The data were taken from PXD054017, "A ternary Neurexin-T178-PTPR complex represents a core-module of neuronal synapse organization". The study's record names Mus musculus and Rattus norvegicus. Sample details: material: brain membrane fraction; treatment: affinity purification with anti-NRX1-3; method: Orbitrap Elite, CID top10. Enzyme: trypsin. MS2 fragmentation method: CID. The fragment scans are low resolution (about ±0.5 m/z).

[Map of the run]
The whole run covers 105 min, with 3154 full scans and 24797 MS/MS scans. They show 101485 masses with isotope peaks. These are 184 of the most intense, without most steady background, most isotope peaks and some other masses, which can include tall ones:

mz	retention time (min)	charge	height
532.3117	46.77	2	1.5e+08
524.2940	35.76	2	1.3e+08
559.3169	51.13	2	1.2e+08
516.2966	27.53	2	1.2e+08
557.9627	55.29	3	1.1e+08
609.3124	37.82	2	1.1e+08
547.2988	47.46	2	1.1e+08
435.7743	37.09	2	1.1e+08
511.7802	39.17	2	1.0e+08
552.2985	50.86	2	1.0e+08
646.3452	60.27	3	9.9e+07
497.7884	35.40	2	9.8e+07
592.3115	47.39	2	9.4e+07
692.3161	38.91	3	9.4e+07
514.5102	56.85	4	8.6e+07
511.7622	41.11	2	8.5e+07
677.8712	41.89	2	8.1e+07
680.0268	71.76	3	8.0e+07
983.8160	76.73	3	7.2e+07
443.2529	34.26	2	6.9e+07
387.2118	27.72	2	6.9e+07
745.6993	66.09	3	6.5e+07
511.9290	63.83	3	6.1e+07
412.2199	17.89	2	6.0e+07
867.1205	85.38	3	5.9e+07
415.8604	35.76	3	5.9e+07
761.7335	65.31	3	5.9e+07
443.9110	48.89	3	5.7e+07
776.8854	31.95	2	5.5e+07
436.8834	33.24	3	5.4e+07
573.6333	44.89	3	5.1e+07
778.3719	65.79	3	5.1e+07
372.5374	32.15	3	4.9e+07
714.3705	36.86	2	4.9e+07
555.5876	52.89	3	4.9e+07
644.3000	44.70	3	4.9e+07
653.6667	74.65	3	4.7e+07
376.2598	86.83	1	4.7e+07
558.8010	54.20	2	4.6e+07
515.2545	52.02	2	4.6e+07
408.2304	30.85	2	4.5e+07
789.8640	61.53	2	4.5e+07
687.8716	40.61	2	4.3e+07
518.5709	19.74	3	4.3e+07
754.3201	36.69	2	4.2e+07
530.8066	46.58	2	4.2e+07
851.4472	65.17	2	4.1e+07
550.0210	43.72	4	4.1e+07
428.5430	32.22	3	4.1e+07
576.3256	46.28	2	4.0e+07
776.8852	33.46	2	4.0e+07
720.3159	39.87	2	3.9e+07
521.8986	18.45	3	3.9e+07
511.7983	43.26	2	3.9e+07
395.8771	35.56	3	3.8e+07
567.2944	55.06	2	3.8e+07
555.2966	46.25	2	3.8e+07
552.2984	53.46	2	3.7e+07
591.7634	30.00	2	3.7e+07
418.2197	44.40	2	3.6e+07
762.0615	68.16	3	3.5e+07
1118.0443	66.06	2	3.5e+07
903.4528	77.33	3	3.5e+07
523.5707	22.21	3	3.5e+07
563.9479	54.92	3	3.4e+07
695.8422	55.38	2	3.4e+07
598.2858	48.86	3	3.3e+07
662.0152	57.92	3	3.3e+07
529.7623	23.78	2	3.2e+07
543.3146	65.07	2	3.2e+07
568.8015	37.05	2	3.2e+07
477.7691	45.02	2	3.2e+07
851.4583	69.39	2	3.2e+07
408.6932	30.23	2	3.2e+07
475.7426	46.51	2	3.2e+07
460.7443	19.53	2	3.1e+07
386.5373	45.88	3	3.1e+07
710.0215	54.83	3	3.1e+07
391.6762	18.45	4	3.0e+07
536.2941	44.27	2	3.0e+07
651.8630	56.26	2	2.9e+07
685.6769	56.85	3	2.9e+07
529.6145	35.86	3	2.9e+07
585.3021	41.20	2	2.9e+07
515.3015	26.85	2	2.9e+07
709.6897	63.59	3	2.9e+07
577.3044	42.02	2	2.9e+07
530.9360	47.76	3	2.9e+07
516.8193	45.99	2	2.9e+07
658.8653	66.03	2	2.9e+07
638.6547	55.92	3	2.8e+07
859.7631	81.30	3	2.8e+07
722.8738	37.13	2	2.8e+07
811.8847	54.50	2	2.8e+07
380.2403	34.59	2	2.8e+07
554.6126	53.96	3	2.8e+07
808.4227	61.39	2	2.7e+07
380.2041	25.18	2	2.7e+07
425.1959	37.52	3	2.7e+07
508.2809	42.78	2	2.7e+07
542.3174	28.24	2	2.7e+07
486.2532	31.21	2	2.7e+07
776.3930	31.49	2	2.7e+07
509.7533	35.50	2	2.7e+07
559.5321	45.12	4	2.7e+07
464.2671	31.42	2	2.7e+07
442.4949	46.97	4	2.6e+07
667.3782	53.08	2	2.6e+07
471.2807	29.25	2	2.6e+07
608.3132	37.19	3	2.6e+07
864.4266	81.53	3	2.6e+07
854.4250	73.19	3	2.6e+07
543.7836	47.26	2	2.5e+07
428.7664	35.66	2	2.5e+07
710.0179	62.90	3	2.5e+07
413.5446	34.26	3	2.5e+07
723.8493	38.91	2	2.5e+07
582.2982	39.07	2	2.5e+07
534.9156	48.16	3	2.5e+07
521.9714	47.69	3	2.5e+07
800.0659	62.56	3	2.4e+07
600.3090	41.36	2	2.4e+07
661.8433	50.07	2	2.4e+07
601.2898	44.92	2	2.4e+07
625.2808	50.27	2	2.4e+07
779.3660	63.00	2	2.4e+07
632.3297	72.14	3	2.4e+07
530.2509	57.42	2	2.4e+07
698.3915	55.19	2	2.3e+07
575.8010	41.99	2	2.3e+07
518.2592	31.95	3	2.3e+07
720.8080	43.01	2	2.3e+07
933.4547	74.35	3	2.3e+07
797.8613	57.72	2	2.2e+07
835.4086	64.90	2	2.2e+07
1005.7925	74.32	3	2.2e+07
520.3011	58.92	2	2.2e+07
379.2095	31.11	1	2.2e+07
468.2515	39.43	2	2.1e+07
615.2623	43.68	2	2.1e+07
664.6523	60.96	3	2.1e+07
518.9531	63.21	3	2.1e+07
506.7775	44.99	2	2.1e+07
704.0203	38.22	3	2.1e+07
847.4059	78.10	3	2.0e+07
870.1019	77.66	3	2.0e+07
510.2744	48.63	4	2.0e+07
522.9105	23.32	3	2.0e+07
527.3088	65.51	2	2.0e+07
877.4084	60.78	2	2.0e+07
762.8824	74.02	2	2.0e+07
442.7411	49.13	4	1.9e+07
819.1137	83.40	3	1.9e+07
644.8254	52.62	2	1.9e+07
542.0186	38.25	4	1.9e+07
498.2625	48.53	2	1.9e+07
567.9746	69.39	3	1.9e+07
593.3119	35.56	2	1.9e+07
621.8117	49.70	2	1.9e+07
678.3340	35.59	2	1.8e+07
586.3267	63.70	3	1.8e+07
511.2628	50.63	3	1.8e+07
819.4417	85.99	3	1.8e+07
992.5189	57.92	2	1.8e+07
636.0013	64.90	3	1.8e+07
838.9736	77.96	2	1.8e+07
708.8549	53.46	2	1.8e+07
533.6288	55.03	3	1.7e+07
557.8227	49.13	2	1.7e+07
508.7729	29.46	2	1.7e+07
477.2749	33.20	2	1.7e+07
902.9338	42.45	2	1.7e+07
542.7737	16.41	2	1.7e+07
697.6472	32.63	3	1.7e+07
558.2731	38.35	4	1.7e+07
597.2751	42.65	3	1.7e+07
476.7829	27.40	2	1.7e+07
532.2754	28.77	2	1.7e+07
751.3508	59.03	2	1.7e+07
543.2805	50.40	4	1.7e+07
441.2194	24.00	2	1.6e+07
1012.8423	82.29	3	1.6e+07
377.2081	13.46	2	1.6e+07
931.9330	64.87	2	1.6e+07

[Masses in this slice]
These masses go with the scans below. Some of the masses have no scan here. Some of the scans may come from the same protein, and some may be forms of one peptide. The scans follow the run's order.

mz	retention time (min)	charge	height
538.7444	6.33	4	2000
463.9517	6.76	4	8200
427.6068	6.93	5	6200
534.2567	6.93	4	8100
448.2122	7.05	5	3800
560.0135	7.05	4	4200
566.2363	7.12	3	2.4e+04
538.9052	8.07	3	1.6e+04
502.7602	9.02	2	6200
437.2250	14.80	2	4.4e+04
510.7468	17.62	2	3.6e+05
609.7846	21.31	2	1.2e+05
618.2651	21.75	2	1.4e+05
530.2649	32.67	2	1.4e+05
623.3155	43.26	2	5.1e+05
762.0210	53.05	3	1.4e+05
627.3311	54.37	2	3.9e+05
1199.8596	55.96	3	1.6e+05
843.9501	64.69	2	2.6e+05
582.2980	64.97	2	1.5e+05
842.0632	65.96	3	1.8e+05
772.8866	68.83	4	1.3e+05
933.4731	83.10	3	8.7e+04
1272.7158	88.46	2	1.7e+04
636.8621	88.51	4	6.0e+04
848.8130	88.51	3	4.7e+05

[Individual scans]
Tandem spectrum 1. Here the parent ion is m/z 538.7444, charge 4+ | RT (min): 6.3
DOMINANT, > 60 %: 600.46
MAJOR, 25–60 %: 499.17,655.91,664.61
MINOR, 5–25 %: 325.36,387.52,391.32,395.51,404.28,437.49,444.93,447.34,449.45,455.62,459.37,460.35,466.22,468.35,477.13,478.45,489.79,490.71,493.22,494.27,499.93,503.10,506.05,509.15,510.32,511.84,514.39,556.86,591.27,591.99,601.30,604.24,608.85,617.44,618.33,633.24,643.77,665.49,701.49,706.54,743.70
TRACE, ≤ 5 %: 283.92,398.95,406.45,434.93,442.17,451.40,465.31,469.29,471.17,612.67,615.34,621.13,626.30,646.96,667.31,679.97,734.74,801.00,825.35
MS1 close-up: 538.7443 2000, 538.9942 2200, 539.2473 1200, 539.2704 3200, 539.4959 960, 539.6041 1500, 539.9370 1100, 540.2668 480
Ions assigned:
- y3+ +HRR, 468.35
- y7++, 391.32
- y10++ +DSE, 556.86
- y11++ +S, 600.46
- y12++ +Q, 664.61
- y15++ +DGT, 801.00
- b8+, 825.35
- b10-H2O++, 511.84
- y13+++ or b9++, 477.13
- y14++ or b14++, 743.70
- y3+ M+1, 469.29
Peptide call: GNKHDDGTQSDSENAGAHRR
How sure: 0.99

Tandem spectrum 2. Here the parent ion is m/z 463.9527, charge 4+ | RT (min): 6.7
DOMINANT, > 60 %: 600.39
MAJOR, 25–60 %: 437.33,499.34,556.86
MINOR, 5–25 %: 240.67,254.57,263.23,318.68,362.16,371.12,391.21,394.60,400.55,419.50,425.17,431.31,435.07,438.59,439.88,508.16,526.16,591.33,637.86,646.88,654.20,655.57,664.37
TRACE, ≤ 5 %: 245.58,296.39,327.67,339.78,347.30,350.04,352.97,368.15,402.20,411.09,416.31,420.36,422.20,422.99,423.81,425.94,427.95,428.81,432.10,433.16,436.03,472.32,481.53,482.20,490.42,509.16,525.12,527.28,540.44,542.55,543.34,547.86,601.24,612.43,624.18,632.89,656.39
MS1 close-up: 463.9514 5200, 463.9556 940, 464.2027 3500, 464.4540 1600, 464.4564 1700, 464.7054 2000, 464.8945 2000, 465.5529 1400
Compared with scan 1, this peptide measures about 299.17 Da lighter. Shared peaks include scan 1's y7++, y10++, y11++ and y12++. Shifted by that mass: that scan's b8+ to 526.16 (b5+ here).
Ions assigned:
- y7++, 391.21
- y9++ +SE, 499.34
- y10++ +D, 556.86
- y11++ +S, 600.39
- y11+++, 400.55
- y12++ +Q, 664.37
- b3+ +HDD, 368.15
- b4+ +G, 425.17
- b5+ +T, 526.16
- b6+ +Q, 654.20
- b7++ +S, 371.12
- y11-H2O++, 591.33
- b5-H2O+ or b15+++, 508.16
- b5+ M+1, 527.28
Peptide call: HDDGTQSDSENAGAHRR
How sure: 0.99

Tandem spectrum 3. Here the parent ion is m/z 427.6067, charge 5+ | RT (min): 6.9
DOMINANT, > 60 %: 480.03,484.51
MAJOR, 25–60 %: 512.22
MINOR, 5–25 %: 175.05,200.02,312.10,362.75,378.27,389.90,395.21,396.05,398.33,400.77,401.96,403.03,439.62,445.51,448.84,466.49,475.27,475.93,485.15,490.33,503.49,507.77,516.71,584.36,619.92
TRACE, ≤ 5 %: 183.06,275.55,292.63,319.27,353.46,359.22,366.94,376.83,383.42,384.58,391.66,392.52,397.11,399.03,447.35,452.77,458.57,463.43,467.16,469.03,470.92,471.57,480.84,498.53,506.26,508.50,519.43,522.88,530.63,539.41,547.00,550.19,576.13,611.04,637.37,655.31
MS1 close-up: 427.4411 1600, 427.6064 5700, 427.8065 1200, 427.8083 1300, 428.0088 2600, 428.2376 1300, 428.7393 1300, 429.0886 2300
Ions assigned:
- y1+ +R, 175.05
- y2+ +H, 312.10
- y4+ +TH, 550.19
- y5+ +S, 637.37
- y6++ +S, 362.75
- y8++ +AT, 448.84
- y9++ +A, 484.51
- b2+ +AQ, 200.02
- b11++, 619.92
Peptide call: AQSTEKHQEQAATSSTHHR
How sure: 0.99

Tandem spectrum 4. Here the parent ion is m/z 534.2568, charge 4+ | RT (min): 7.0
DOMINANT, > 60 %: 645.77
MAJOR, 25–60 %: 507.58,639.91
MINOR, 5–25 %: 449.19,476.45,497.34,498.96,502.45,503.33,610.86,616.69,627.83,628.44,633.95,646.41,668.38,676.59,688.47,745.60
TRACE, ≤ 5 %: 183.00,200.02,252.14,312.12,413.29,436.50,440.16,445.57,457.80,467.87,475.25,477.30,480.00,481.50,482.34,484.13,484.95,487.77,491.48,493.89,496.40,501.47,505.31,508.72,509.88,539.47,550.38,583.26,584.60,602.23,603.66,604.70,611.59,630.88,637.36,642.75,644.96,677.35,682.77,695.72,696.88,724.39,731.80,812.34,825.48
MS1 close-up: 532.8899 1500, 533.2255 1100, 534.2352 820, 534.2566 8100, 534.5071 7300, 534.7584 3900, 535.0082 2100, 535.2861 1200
Ions assigned:
- y3+ +HHR, 449.19
- y4+ +T, 550.38
- y5+ +S, 637.36
- y6+ +S, 724.39
- y7+ +T, 825.48
- y13++, 745.60
- y13+++, 497.34
- y16+++ +TEK, 616.69
- y17+++ +S, 645.77
- y17-H2O+++, 639.91
Peptide call: AQSTEKHQEQAATSSTHHR
How sure: 0.99

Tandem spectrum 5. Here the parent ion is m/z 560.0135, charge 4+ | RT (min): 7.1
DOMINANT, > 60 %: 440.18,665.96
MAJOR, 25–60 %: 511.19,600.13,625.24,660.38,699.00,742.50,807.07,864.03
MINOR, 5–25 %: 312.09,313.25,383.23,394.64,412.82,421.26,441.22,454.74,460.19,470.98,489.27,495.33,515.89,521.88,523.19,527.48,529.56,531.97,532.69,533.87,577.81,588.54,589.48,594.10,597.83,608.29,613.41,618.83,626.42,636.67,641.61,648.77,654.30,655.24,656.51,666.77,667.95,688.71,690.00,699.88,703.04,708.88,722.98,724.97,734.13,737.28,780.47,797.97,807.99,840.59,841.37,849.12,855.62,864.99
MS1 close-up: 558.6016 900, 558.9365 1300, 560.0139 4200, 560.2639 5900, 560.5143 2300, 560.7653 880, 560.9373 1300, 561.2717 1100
Ions assigned:
- y2+ +HR, 312.09
- y3+ +A, 383.23
- y4+ +G, 440.18
- y5+ +A, 511.19
- y6+ +N, 625.24
- y6++, 313.25
- y8++ +SE, 421.26
- y14++, 722.98
- y15++ +D, 780.47
- y16++ +H, 849.12
- y20+++, 708.88
- b8++, 454.74
- b10++ +GT, 533.87
- b11++ +Q, 597.83
- b13++ +SD, 699.00
- b14++ +S, 742.50
- b15++ +E, 807.07
- b16++ +N, 864.03
- b17+++ +A, 600.13
- y7-NH3+, 737.28
- b5-H2O+, 523.19
- b6-H2O+, 660.38
- b13-H2O++, 690.00
- b15-H2O++, 797.97
- y4+ M+1, 441.22
- y6+ M+1, 626.42
Peptide call: LKGNKHDDGTQSDSENAGAHR
How sure: 0.99

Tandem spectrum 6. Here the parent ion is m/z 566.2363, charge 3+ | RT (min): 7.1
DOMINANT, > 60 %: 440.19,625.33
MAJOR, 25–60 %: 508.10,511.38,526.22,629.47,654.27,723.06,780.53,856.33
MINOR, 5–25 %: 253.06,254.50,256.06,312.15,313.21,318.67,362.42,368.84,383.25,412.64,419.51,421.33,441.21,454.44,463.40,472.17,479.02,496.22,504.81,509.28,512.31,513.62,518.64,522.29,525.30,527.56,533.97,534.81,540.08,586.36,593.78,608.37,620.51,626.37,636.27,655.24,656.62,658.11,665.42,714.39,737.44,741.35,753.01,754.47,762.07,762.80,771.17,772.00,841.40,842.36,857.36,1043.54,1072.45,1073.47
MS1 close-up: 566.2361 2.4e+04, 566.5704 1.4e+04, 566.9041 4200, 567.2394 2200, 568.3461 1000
Against scan 2, this peptide measures about 156.09 Da lighter. The peaks in common include that scan's b5+ and b6+. Moved by the same mass, divided by the ion's charge: that scan's y9++ to 421.33 (y8++ here), y10++ to 479.02 (y9++ here), y11++ to 522.29 (y10++ here), y12++ to 586.36 (y11++ here).
Ions assigned:
- y2+ +HR, 312.15
- y3+ +A, 383.25
- y4+ +G, 440.19
- y5+ +A, 511.38
- y6+ +N, 625.33
- y7+ +E, 754.47
- y8+ +S, 841.40
- y8++, 421.33
- y9++ +D, 479.02
- y10+ +S, 1043.54
- y10++, 522.29
- y11++ +Q, 586.36
- y13++ +GT, 665.42
- y14++ +D, 723.06
- y15++ +D, 780.53
- b2+ +HD, 253.06
- b5+ +DGT, 526.22
- b6+ +Q, 654.27
- b7+ +S, 741.35
- b8+ +D, 856.33
- b9++ +S, 472.17
- b10+ +E, 1072.45
- b11++ +N, 593.78
- b12++ +A, 629.47
- b15++ +GAH, 762.07
- y6-NH3+, 608.37
- y7-NH3+, 737.44
- b6-H2O+, 636.27
- b9-H2O++, 463.40
- b15-H2O++, 753.01
- y4+ M+1, 441.21
- y5+ M+1, 512.31
- y6+ M+1, 626.37
- b6+ M+1, 655.24
- y8+ M+1, 842.36
- b8+ M+1, 857.36
- b10+ M+1, 1073.47
Peptide call: HDDGTQSDSENAGAHR
How sure: 0.99

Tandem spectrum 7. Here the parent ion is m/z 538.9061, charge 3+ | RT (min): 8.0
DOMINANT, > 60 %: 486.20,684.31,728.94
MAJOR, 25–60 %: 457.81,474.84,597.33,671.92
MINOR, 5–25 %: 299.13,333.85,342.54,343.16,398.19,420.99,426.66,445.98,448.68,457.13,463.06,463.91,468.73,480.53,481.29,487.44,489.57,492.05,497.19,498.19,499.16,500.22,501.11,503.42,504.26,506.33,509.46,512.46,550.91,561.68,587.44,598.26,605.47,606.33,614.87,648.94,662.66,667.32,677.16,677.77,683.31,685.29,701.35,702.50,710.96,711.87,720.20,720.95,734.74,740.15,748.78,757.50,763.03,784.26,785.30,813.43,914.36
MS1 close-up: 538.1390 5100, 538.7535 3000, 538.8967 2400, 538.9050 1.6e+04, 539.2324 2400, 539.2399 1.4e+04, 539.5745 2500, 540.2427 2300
Ions assigned:
- y5+, 597.33
- y6+ +S, 684.31
- y7+ +E, 813.43
- y8++ +T, 457.81
- y10++ +AD, 550.91
- y11++ +Q, 614.87
- y12++ +N, 671.92
- y13++ +N, 728.94
- y13+++, 486.20
- y14++ +G, 757.50
- b7+, 701.35
- b14++, 734.74
- y6-NH3+, 667.32
- b5-H2O+, 497.19
- b5-NH3+, 498.19
- b7-H2O+, 683.31
- y5+ M+1, 598.26
- y6+ M+1, 685.29
Peptide call: TGNNQADTESPSHEK
How sure: 0.99

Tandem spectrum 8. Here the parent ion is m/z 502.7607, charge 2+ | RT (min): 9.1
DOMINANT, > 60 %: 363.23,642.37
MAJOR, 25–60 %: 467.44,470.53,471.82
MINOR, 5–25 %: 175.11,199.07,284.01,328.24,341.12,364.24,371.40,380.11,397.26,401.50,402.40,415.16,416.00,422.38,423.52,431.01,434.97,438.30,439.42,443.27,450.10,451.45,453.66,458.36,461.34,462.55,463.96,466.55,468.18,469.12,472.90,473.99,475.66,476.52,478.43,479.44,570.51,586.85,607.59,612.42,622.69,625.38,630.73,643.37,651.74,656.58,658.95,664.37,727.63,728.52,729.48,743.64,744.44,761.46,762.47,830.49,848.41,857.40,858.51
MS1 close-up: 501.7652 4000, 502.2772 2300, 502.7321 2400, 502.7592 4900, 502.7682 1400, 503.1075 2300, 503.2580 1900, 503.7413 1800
Ions assigned:
- y1+ +R, 175.11
- y3+ +ST, 363.23
- y6+ +SVD, 664.37
- y7+ +P, 761.46
- y8+ +S, 848.41
- b3+ +RSP, 341.12
- b6+ +SVD, 642.37
- b7+ +S, 729.48
- b8+ +T, 830.49
- y7-NH3+, 744.44
- b6-NH3+, 625.38
- y3+ M+1, 364.24
- b6+ M+1, 643.37
- y7+ M+1, 762.47
Peptide call: RSPSVDSTR
How sure: 0.99

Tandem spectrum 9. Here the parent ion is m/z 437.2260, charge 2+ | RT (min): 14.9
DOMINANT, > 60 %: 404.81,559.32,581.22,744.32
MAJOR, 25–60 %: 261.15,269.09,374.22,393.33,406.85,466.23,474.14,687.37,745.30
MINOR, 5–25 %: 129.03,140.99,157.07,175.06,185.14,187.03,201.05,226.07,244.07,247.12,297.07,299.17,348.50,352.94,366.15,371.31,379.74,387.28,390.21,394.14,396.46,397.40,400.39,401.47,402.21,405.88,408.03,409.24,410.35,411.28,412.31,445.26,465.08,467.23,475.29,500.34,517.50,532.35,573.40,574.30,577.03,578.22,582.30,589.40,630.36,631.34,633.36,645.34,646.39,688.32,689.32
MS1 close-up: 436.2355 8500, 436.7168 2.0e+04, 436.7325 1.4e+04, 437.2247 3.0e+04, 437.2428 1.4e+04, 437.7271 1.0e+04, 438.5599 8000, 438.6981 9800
Ions assigned:
- y3+ +GGK, 261.15
- y4+ +L, 374.22
- y5+ +A, 445.26
- y6+ +N, 559.32
- y7+ +A, 630.36
- y8+ +G, 687.37
- b2+ +AD, 187.03
- b3+ +G, 244.07
- b3-H2O+, 226.07
- b4-H2O+, 297.07
- y8+ M+1, 688.32
Peptide call: ADGANALGGK
How sure: 0.99

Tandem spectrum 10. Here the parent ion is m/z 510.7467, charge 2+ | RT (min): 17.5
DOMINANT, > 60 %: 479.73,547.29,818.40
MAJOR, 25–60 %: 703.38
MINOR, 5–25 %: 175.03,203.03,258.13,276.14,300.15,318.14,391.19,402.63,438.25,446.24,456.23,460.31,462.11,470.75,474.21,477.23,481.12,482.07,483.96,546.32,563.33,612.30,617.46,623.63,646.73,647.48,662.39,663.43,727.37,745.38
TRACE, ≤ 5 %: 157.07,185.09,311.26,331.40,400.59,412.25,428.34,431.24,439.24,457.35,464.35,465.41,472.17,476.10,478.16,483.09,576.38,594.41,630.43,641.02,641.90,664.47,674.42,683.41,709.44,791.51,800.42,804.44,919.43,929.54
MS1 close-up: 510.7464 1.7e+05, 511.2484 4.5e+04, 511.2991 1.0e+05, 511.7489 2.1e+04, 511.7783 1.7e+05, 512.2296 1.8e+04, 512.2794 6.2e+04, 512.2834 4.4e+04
Ions assigned:
- y2+ +EK, 276.14
- y3+ +D, 391.19
- y5+ +GV, 547.29
- y7+ +GV, 703.38
- y8+ +D, 818.40
- y9+ +T, 919.43
- y9++, 460.31
- b2+ +TT, 203.03
- b3+ +D, 318.14
- b5+ +GV, 474.21
- b7+ +GV, 630.43
- b8+ +D, 745.38
- y2-H2O+, 258.13
- y4-H2O+, 472.17
- y8-H2O+, 800.42
- b2-H2O+, 185.09
- b3-H2O+, 300.15
- b5-H2O+, 456.23
- b7-H2O+, 612.30
- b8-H2O+, 727.37
- a2+, 175.03
- a5+, 446.24
- b5-H2O+ M+1, 457.35
Peptide call: TTDGVGVDEK
How sure: 0.99

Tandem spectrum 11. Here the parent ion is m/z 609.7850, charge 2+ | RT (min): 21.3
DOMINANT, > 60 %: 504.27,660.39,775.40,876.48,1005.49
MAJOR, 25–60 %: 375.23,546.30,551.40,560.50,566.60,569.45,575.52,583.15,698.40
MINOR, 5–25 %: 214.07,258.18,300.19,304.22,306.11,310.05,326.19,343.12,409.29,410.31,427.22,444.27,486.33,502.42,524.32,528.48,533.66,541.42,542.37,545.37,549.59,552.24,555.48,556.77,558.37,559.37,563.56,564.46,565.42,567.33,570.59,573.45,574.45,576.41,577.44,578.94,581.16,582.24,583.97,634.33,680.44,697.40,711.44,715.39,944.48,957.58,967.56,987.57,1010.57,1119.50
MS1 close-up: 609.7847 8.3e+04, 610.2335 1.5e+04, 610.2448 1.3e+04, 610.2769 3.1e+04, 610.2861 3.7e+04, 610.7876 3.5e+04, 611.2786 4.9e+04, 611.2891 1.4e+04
Ions assigned:
- y2+ +ER, 304.22
- y3+ +A, 375.23
- y4+ +E, 504.27
- y6+ +GV, 660.39
- y7+ +D, 775.40
- y8+ +T, 876.48
- y9+ +E, 1005.49
- y10+ +N, 1119.50
- y10++, 560.50
- b2+ +VN, 214.07
- b3+ +E, 343.12
- b4+ +T, 444.27
- b5+ +D, 559.37
- b7+ +GV, 715.39
- b3-NH3+, 326.19
- b4-NH3+, 427.22
- b7-H2O+, 697.40
- b7-NH3+, 698.40
Peptide call: VNETDGVEAER
How sure: 0.99

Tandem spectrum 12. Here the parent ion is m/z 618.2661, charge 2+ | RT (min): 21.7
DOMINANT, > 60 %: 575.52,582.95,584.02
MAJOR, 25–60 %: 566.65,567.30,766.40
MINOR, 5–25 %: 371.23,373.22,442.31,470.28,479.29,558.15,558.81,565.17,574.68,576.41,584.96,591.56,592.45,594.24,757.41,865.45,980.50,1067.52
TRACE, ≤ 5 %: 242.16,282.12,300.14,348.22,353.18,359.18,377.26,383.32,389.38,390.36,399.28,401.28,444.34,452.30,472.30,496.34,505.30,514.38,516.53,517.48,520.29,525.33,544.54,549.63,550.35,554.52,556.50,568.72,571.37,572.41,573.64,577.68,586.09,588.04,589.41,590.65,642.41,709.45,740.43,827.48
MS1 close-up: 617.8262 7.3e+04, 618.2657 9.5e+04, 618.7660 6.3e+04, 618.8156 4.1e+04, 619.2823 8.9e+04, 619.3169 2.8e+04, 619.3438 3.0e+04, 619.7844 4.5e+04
Ions assigned:
- y3+ +SNK, 348.22
- y4+ +M, 479.29
- y5+ +D, 594.24
- y6+ +D, 709.45
- y7+ +G, 766.40
- y8+ +V, 865.45
- y9+ +D, 980.50
- y10+ +S, 1067.52
- y11++ +P, 582.95
- b4+, 371.23
- b5+ +V, 470.28
- b7+ +GD, 642.41
- b8+ +D, 757.41
- b4-H2O+, 353.18
- b5-H2O+, 452.30
- a5+, 442.31
Peptide call: APSDVGDDMSNK
How sure: 0.99

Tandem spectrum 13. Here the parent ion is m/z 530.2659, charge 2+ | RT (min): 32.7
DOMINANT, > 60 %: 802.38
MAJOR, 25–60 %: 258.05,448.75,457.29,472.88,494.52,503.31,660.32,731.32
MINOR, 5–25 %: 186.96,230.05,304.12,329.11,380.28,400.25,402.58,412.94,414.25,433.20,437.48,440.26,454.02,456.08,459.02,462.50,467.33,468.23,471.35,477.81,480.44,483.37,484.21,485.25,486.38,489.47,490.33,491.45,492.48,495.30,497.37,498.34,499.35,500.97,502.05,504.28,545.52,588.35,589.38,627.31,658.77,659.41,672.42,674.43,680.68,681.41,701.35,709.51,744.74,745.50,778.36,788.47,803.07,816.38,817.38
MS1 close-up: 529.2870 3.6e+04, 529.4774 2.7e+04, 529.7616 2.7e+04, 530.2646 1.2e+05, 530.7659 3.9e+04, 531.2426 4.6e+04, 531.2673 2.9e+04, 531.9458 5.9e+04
Ions assigned:
- y2+ +ER, 304.12
- y3+ +E, 433.20
- y5+ +QV, 660.32
- y6+ +A, 731.32
- y7+ +A, 802.38
- b2+ +AW, 258.05
- b3+ +A, 329.11
- b4+ +A, 400.25
- b6+ +QV, 627.31
- a2+, 230.05
Peptide call: AWAAQVEER
How sure: 0.99

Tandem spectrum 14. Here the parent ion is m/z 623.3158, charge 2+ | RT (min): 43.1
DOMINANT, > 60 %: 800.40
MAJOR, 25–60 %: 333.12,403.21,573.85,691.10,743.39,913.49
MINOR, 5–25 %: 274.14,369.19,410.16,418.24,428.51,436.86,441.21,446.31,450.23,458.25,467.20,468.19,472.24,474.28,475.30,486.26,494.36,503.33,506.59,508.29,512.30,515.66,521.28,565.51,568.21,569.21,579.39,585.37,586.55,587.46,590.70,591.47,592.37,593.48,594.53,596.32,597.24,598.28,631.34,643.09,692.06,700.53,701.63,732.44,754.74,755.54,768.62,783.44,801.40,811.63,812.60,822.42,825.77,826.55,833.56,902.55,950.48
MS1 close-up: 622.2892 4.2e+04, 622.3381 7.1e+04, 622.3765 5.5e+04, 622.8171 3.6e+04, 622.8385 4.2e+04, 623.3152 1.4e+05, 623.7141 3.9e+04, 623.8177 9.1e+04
Ions assigned:
- y2+ +VR, 274.14
- y3+ +E, 403.21
- y6+ +QPD, 743.39
- y7+ +G, 800.40
- y8+ +L, 913.49
- y9++ +Q, 521.28
- b3+ +GFQ, 333.12
- b4+ +L, 446.31
- b5+ +G, 503.33
- b6+ +Q, 631.34
- y7-NH3+, 783.44
- b5-NH3+, 486.26
- a4+, 418.24
- a5+, 475.30
- y7+ M+1, 801.40
Peptide call: GFQLGQPDEVR
How sure: 0.99

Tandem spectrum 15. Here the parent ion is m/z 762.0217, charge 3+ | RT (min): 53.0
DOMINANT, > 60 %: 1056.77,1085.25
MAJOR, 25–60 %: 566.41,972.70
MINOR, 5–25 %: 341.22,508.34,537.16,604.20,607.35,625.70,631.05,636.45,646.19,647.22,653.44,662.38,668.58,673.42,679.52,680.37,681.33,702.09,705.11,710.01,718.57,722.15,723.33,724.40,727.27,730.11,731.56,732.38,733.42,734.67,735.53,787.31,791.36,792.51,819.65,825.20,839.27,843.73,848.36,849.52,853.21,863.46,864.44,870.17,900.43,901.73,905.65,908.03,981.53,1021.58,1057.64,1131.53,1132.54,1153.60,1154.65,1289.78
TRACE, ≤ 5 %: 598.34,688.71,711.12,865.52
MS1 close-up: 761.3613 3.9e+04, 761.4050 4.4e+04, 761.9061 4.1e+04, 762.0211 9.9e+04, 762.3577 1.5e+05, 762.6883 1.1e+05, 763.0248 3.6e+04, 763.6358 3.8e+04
Ions assigned:
- y4+, 341.22
- y6+ +HE, 607.35
- y8+ +PS, 791.36
- y9+ +G, 848.36
- y11+ +PW, 1131.53
- y11++, 566.41
- y12++ +E, 631.05
- b5+, 508.34
- b6+ +Q, 636.45
- b8+ +LD, 864.44
- b10+ +C[+57.0215]E, 1153.60
- b16++, 908.03
- b17++ +E, 972.70
- b19++ +PA, 1056.77
- b20++ +G, 1085.25
- y8+ M+1, 792.51
- y9+ M+1, 849.52
- b8+ M+1, 865.52
- y11+ M+1, 1132.54
- b10+ M+1, 1154.65
Peptide call: AHTVVQLDC[+57.0215]EPWGPSHEPAGP
How sure: 0.99

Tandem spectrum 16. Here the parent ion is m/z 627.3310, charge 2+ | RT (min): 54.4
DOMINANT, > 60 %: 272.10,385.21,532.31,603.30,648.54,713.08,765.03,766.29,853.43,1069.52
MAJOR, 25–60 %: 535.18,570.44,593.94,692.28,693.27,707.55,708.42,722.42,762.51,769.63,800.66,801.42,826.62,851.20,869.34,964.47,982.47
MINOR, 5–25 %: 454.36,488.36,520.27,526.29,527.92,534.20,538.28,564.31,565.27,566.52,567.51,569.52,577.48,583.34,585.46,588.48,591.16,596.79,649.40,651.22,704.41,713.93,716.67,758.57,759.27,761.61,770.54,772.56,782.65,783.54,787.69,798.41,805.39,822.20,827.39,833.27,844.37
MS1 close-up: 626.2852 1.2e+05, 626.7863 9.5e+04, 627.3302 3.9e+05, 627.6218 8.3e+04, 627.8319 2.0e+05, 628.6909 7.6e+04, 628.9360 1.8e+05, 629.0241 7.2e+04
Ions assigned:
- y3+ +LPR, 385.21
- y4+ +F, 532.31
- y5+ +A, 603.30
- y6+ +Y, 766.29
- y7+ +S, 853.43
- y8+ +E, 982.47
- y9+ +S, 1069.52
- y9++, 535.18
- b6+, 651.22
- b7+ +A, 722.42
- b8+ +F, 869.34
- y2+ or b3+, 272.10
- b9-H2O+ or y8-H2O+, 964.47
Peptide call: AISESYAFLPR
How sure: 0.99

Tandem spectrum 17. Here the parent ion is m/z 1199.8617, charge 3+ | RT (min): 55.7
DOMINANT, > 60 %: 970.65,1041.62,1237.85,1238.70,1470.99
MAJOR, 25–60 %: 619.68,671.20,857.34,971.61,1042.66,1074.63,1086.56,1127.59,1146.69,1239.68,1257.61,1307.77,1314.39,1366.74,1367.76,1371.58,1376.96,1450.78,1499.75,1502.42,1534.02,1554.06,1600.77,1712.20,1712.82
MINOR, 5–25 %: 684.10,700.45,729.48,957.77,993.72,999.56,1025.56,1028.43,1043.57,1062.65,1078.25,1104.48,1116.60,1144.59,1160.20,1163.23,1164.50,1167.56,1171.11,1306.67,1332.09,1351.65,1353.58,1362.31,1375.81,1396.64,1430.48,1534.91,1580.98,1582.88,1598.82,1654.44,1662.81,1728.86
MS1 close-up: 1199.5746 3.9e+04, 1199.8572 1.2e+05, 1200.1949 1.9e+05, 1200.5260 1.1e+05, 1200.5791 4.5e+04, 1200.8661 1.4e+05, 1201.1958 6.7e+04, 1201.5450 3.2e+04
Ions assigned: no ion series assigned
Peptide call: none found

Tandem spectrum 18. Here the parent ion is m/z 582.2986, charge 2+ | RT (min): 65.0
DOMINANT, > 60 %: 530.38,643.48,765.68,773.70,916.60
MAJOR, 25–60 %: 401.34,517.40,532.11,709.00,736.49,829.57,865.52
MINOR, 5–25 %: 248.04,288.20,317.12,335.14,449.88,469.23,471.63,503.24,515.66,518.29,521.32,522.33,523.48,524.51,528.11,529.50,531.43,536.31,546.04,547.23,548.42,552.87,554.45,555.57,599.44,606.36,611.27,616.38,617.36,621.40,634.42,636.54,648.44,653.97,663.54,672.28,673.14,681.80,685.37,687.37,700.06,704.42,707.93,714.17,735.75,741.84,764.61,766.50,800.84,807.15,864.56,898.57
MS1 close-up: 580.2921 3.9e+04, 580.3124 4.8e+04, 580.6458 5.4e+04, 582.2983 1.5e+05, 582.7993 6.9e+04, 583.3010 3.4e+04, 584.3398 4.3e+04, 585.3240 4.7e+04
Ions assigned:
- y2+ +IR, 288.20
- y3+ +L, 401.34
- y4+ +E, 530.38
- y5+ +I, 643.48
- y6+ +W, 829.57
- y7+ +S, 916.60
- b2+ +C[+57.0215]S, 248.04
- b3+ +S, 335.14
- b4+ +W, 521.32
- y7-H2O+, 898.57
- b3-H2O+, 317.12
- b4-H2O+, 503.24
- y4+ M+1, 531.43
Peptide call: C[+57.0215]SSWIELIR
How sure: 0.99

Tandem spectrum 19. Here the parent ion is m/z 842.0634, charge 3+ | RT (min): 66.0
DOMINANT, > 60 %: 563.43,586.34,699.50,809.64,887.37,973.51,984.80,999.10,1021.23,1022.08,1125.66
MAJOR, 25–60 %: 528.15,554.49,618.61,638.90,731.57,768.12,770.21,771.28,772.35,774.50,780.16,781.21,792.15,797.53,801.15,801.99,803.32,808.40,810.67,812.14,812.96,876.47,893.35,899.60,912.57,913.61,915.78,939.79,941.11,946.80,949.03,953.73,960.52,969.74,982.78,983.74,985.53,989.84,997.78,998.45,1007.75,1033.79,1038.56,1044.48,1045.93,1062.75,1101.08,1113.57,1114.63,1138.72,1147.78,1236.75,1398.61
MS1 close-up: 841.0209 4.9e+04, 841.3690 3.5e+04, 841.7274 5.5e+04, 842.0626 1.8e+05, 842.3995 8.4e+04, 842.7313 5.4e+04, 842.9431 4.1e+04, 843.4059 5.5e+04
Ions assigned: no ion series assigned
Peptide call: none found

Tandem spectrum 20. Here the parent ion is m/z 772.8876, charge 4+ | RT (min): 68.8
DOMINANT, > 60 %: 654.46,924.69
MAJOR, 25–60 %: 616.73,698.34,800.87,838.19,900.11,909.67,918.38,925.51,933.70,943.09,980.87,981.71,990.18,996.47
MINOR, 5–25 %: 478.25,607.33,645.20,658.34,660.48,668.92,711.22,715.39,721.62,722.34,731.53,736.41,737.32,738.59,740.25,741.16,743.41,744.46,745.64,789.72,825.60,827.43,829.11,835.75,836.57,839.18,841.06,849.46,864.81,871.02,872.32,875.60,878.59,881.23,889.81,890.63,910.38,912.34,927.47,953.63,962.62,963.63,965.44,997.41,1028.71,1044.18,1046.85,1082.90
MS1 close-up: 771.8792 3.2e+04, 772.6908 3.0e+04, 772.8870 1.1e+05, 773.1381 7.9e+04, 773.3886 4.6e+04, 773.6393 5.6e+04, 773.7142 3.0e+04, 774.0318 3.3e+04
Ions assigned:
- y4+, 478.25
- y5+ +E, 607.33
- y9+, 996.47
- b16++, 825.60
- b18++ +ES, 933.70
- b19++ +I, 990.18
- b20++ +L, 1046.85
- b20+++, 698.34
- b26+++, 900.11
- b18-H2O++, 924.69
- y7+ or y24+++, 838.19
- y9+ M+1, 997.41
Peptide call: AFNSRPIPSHLTSAVAESILASAC[+57.0215]ESESR selected as M+1
How sure: 0.90

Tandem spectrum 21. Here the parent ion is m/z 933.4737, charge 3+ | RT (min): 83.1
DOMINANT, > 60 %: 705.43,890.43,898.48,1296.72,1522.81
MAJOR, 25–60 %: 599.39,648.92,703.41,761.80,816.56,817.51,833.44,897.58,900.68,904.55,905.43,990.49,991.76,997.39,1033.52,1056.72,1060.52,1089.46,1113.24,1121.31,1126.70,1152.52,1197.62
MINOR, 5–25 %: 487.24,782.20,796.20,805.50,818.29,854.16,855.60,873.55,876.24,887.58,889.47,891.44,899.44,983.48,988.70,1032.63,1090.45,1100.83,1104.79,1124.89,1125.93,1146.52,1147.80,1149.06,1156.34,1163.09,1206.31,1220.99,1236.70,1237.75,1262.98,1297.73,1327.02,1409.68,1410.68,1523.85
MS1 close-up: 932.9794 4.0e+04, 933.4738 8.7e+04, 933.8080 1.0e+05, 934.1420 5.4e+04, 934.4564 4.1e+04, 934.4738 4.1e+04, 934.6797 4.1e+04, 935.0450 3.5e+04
Ions assigned:
- y4+, 487.24
- y7+ +QFA, 833.44
- y8+ +G, 890.43
- y10+ +GL, 1060.52
- b10+, 997.39
- b12+ +EA, 1197.62
- b12++, 599.39
- b13+ +V, 1296.72
- b13++, 648.92
- b14+ +L, 1409.68
- b15+ +I, 1522.81
- b15++, 761.80
- b16++ +S, 805.50
- b20++, 983.48
- b22++ +QF, 1121.31
- b24++ +AQ, 1220.99
- b26++ +DP, 1327.02
- b18-H2O++, 889.47
- b23-H2O++, 1147.80
- y6+ or b14++, 705.43
- b18++ or b9+, 898.48
- y8+ M+1, 891.44
- b13+ M+1, 1297.73
- b14+ M+1, 1410.68
- b15+ M+1, 1523.85
Peptide call: [-17.0265]-QFHGSASSLVEAVLISEGLGQFAQDPK
How sure: 0.99

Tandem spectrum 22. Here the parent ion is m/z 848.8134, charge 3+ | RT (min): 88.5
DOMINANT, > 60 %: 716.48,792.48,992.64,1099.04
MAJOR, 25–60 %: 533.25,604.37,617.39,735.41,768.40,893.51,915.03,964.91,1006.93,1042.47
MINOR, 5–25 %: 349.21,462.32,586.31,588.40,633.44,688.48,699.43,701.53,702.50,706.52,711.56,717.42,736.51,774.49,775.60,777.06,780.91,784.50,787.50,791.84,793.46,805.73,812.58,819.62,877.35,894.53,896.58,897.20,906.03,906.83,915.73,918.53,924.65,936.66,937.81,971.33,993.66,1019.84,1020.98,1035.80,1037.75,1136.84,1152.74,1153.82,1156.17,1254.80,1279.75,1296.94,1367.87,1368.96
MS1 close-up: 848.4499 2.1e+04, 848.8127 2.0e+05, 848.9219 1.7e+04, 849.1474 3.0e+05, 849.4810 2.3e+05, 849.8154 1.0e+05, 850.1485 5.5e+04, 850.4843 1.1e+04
Ions assigned:
- y3+ +DSK, 349.21
- y4+ +L, 462.32
- y5+ +A, 533.25
- y6+ +A, 604.37
- y7+ +M, 735.41
- y8+ +G, 792.48
- y9+ +T, 893.51
- y10+ +V, 992.64
- y13+ +SSL, 1279.75
- y18++, 915.03
- y19++ +V, 964.91
- b5+, 617.39
- b6+ +V, 716.48
- b10+, 1152.74
- b11++ +I, 633.44
- b14++ +SSL, 777.06
- b16++ +VT, 877.35
- b18++ +GM, 971.33
- b19++ +A, 1006.93
- b20++ +A, 1042.47
- b21++ +L, 1099.04
- b22++ +D, 1156.17
- y6-H2O+, 586.31
- y8-H2O+, 774.49
- b6-NH3+, 699.43
- b7-NH3+, 812.58
- b13-H2O++, 711.56
- b17-H2O++, 896.58
- y7+ M+1, 736.51
- y8+ M+1, 793.46
- y9+ M+1, 894.53
- y10+ M+1, 993.66
- b10+ M+1, 1153.82
Peptide call: MLQMLVLPLIISSLVTGMAALDSK
How sure: 0.99

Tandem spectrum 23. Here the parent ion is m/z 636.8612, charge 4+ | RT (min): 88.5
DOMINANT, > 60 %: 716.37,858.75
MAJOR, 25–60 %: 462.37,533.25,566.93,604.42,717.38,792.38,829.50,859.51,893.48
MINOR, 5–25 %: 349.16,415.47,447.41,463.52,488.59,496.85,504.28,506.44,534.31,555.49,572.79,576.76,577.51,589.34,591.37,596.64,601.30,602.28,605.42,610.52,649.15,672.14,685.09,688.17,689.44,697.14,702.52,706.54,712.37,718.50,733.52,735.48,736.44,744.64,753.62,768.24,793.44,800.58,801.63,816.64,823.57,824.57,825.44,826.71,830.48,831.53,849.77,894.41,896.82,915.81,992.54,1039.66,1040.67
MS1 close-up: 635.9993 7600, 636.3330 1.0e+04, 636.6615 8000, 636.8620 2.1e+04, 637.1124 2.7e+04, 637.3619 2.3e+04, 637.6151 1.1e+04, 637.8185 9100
The same neutral mass as scan 22, at another charge and at about the same time. The peaks in common include that scan's y3+, y4+, y5+, y6+, y7+, y8+, y9+ and y10+.
Ions assigned:
- y3+ +DSK, 349.16
- y4+ +L, 462.37
- y5+ +A, 533.25
- y6+ +A, 604.42
- y7+ +M, 735.48
- y8+ +G, 792.38
- y9+ +T, 893.48
- y9++, 447.41
- y10+ +V, 992.54
- y10++, 496.85
- y14++, 697.14
- y15++ +I, 753.62
- y17++ +PL, 858.75
- b4+, 504.28
- b6+ +LV, 716.37
- b7+ +L, 829.50
- b9+ +PL, 1039.66
- b15++, 826.71
- a5+, 589.34
- y5+ M+1, 534.31
- y6+ M+1, 605.42
- b6+ M+1, 717.38
- y7+ M+1, 736.44
- y8+ M+1, 793.44
- b7+ M+1, 830.48
- y9+ M+1, 894.41
- b9+ M+1, 1040.67
Peptide call: MLQMLVLPLIISSLVTGMAALDSK
How sure: 0.99

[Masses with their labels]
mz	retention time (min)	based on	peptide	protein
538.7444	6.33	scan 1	GNKHDDGTQSDSENAGAHRR	Cep170
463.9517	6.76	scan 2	HDDGTQSDSENAGAHRR	Cep170
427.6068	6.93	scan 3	AQSTEKHQEQAATSSTHHR	Cep170
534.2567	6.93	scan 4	AQSTEKHQEQAATSSTHHR	Cep170
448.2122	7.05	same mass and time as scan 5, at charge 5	LKGNKHDDGTQSDSENAGAHR	Cep170
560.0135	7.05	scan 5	LKGNKHDDGTQSDSENAGAHR	Cep170
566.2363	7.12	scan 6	HDDGTQSDSENAGAHR	Cep170
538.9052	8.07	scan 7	TGNNQADTESPSHEK	Cacna1c
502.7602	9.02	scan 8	RSPSVDSTR	Arvcf
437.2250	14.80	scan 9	ADGANALGGK	Cacna1c
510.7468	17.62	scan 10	TTDGVGVDEK	Nol4
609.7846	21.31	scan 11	VNETDGVEAER	Nol4
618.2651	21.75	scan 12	APSDVGDDMSNK	Sdc4
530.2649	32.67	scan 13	AWAAQVEER	Ccdc177
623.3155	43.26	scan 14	GFQLGQPDEVR	Nol4
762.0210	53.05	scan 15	AHTVVQLDC[+57.0215]EPWGPSHEPAGP	Lrfn3
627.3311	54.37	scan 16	AISESYAFLPR	Nol4
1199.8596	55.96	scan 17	unlabelled	-
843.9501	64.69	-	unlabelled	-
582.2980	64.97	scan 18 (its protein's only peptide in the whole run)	C[+57.0215]SSWIELIR	C2cd5 (rests on one peptide)
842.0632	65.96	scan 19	unlabelled	-
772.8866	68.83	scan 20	AFNSRPIPSHLTSAVAESILASAC[+57.0215]ESESR selected as M+1	Nol4
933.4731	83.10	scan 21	[-17.0265]-QFHGSASSLVEAVLISEGLGQFAQDPK	Cacna1c
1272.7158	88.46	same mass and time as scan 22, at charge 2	MLQMLVLPLIISSLVTGMAALDSK	Slc1a3
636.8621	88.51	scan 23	MLQMLVLPLIISSLVTGMAALDSK	Slc1a3
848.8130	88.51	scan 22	MLQMLVLPLIISSLVTGMAALDSK	Slc1a3

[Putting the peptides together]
- Scans 1, 2, 3, 4, 5 and 6: 5 peptides of Centrosomal protein of 170 kDa (Cep170, Q6A065). These scans cover residues 367-388 and 410-428 of its 1588 residues.
- Scans 7, 9 and 21: 3 peptides of Voltage-dependent L-type calcium channel subunit alpha-1C (Cacna1c, Q01815). These scans cover residues 218-227, 1733-1747 and 2028-2054 of its 2139 residues.
- Scans 10, 11, 14, 16 and 20: 5 peptides of Nucleolar protein 4 (Nol4, P60954). These scans cover residues 61-71, 87-96, 138-148, 397-407 and 410-438 of its 483 residues.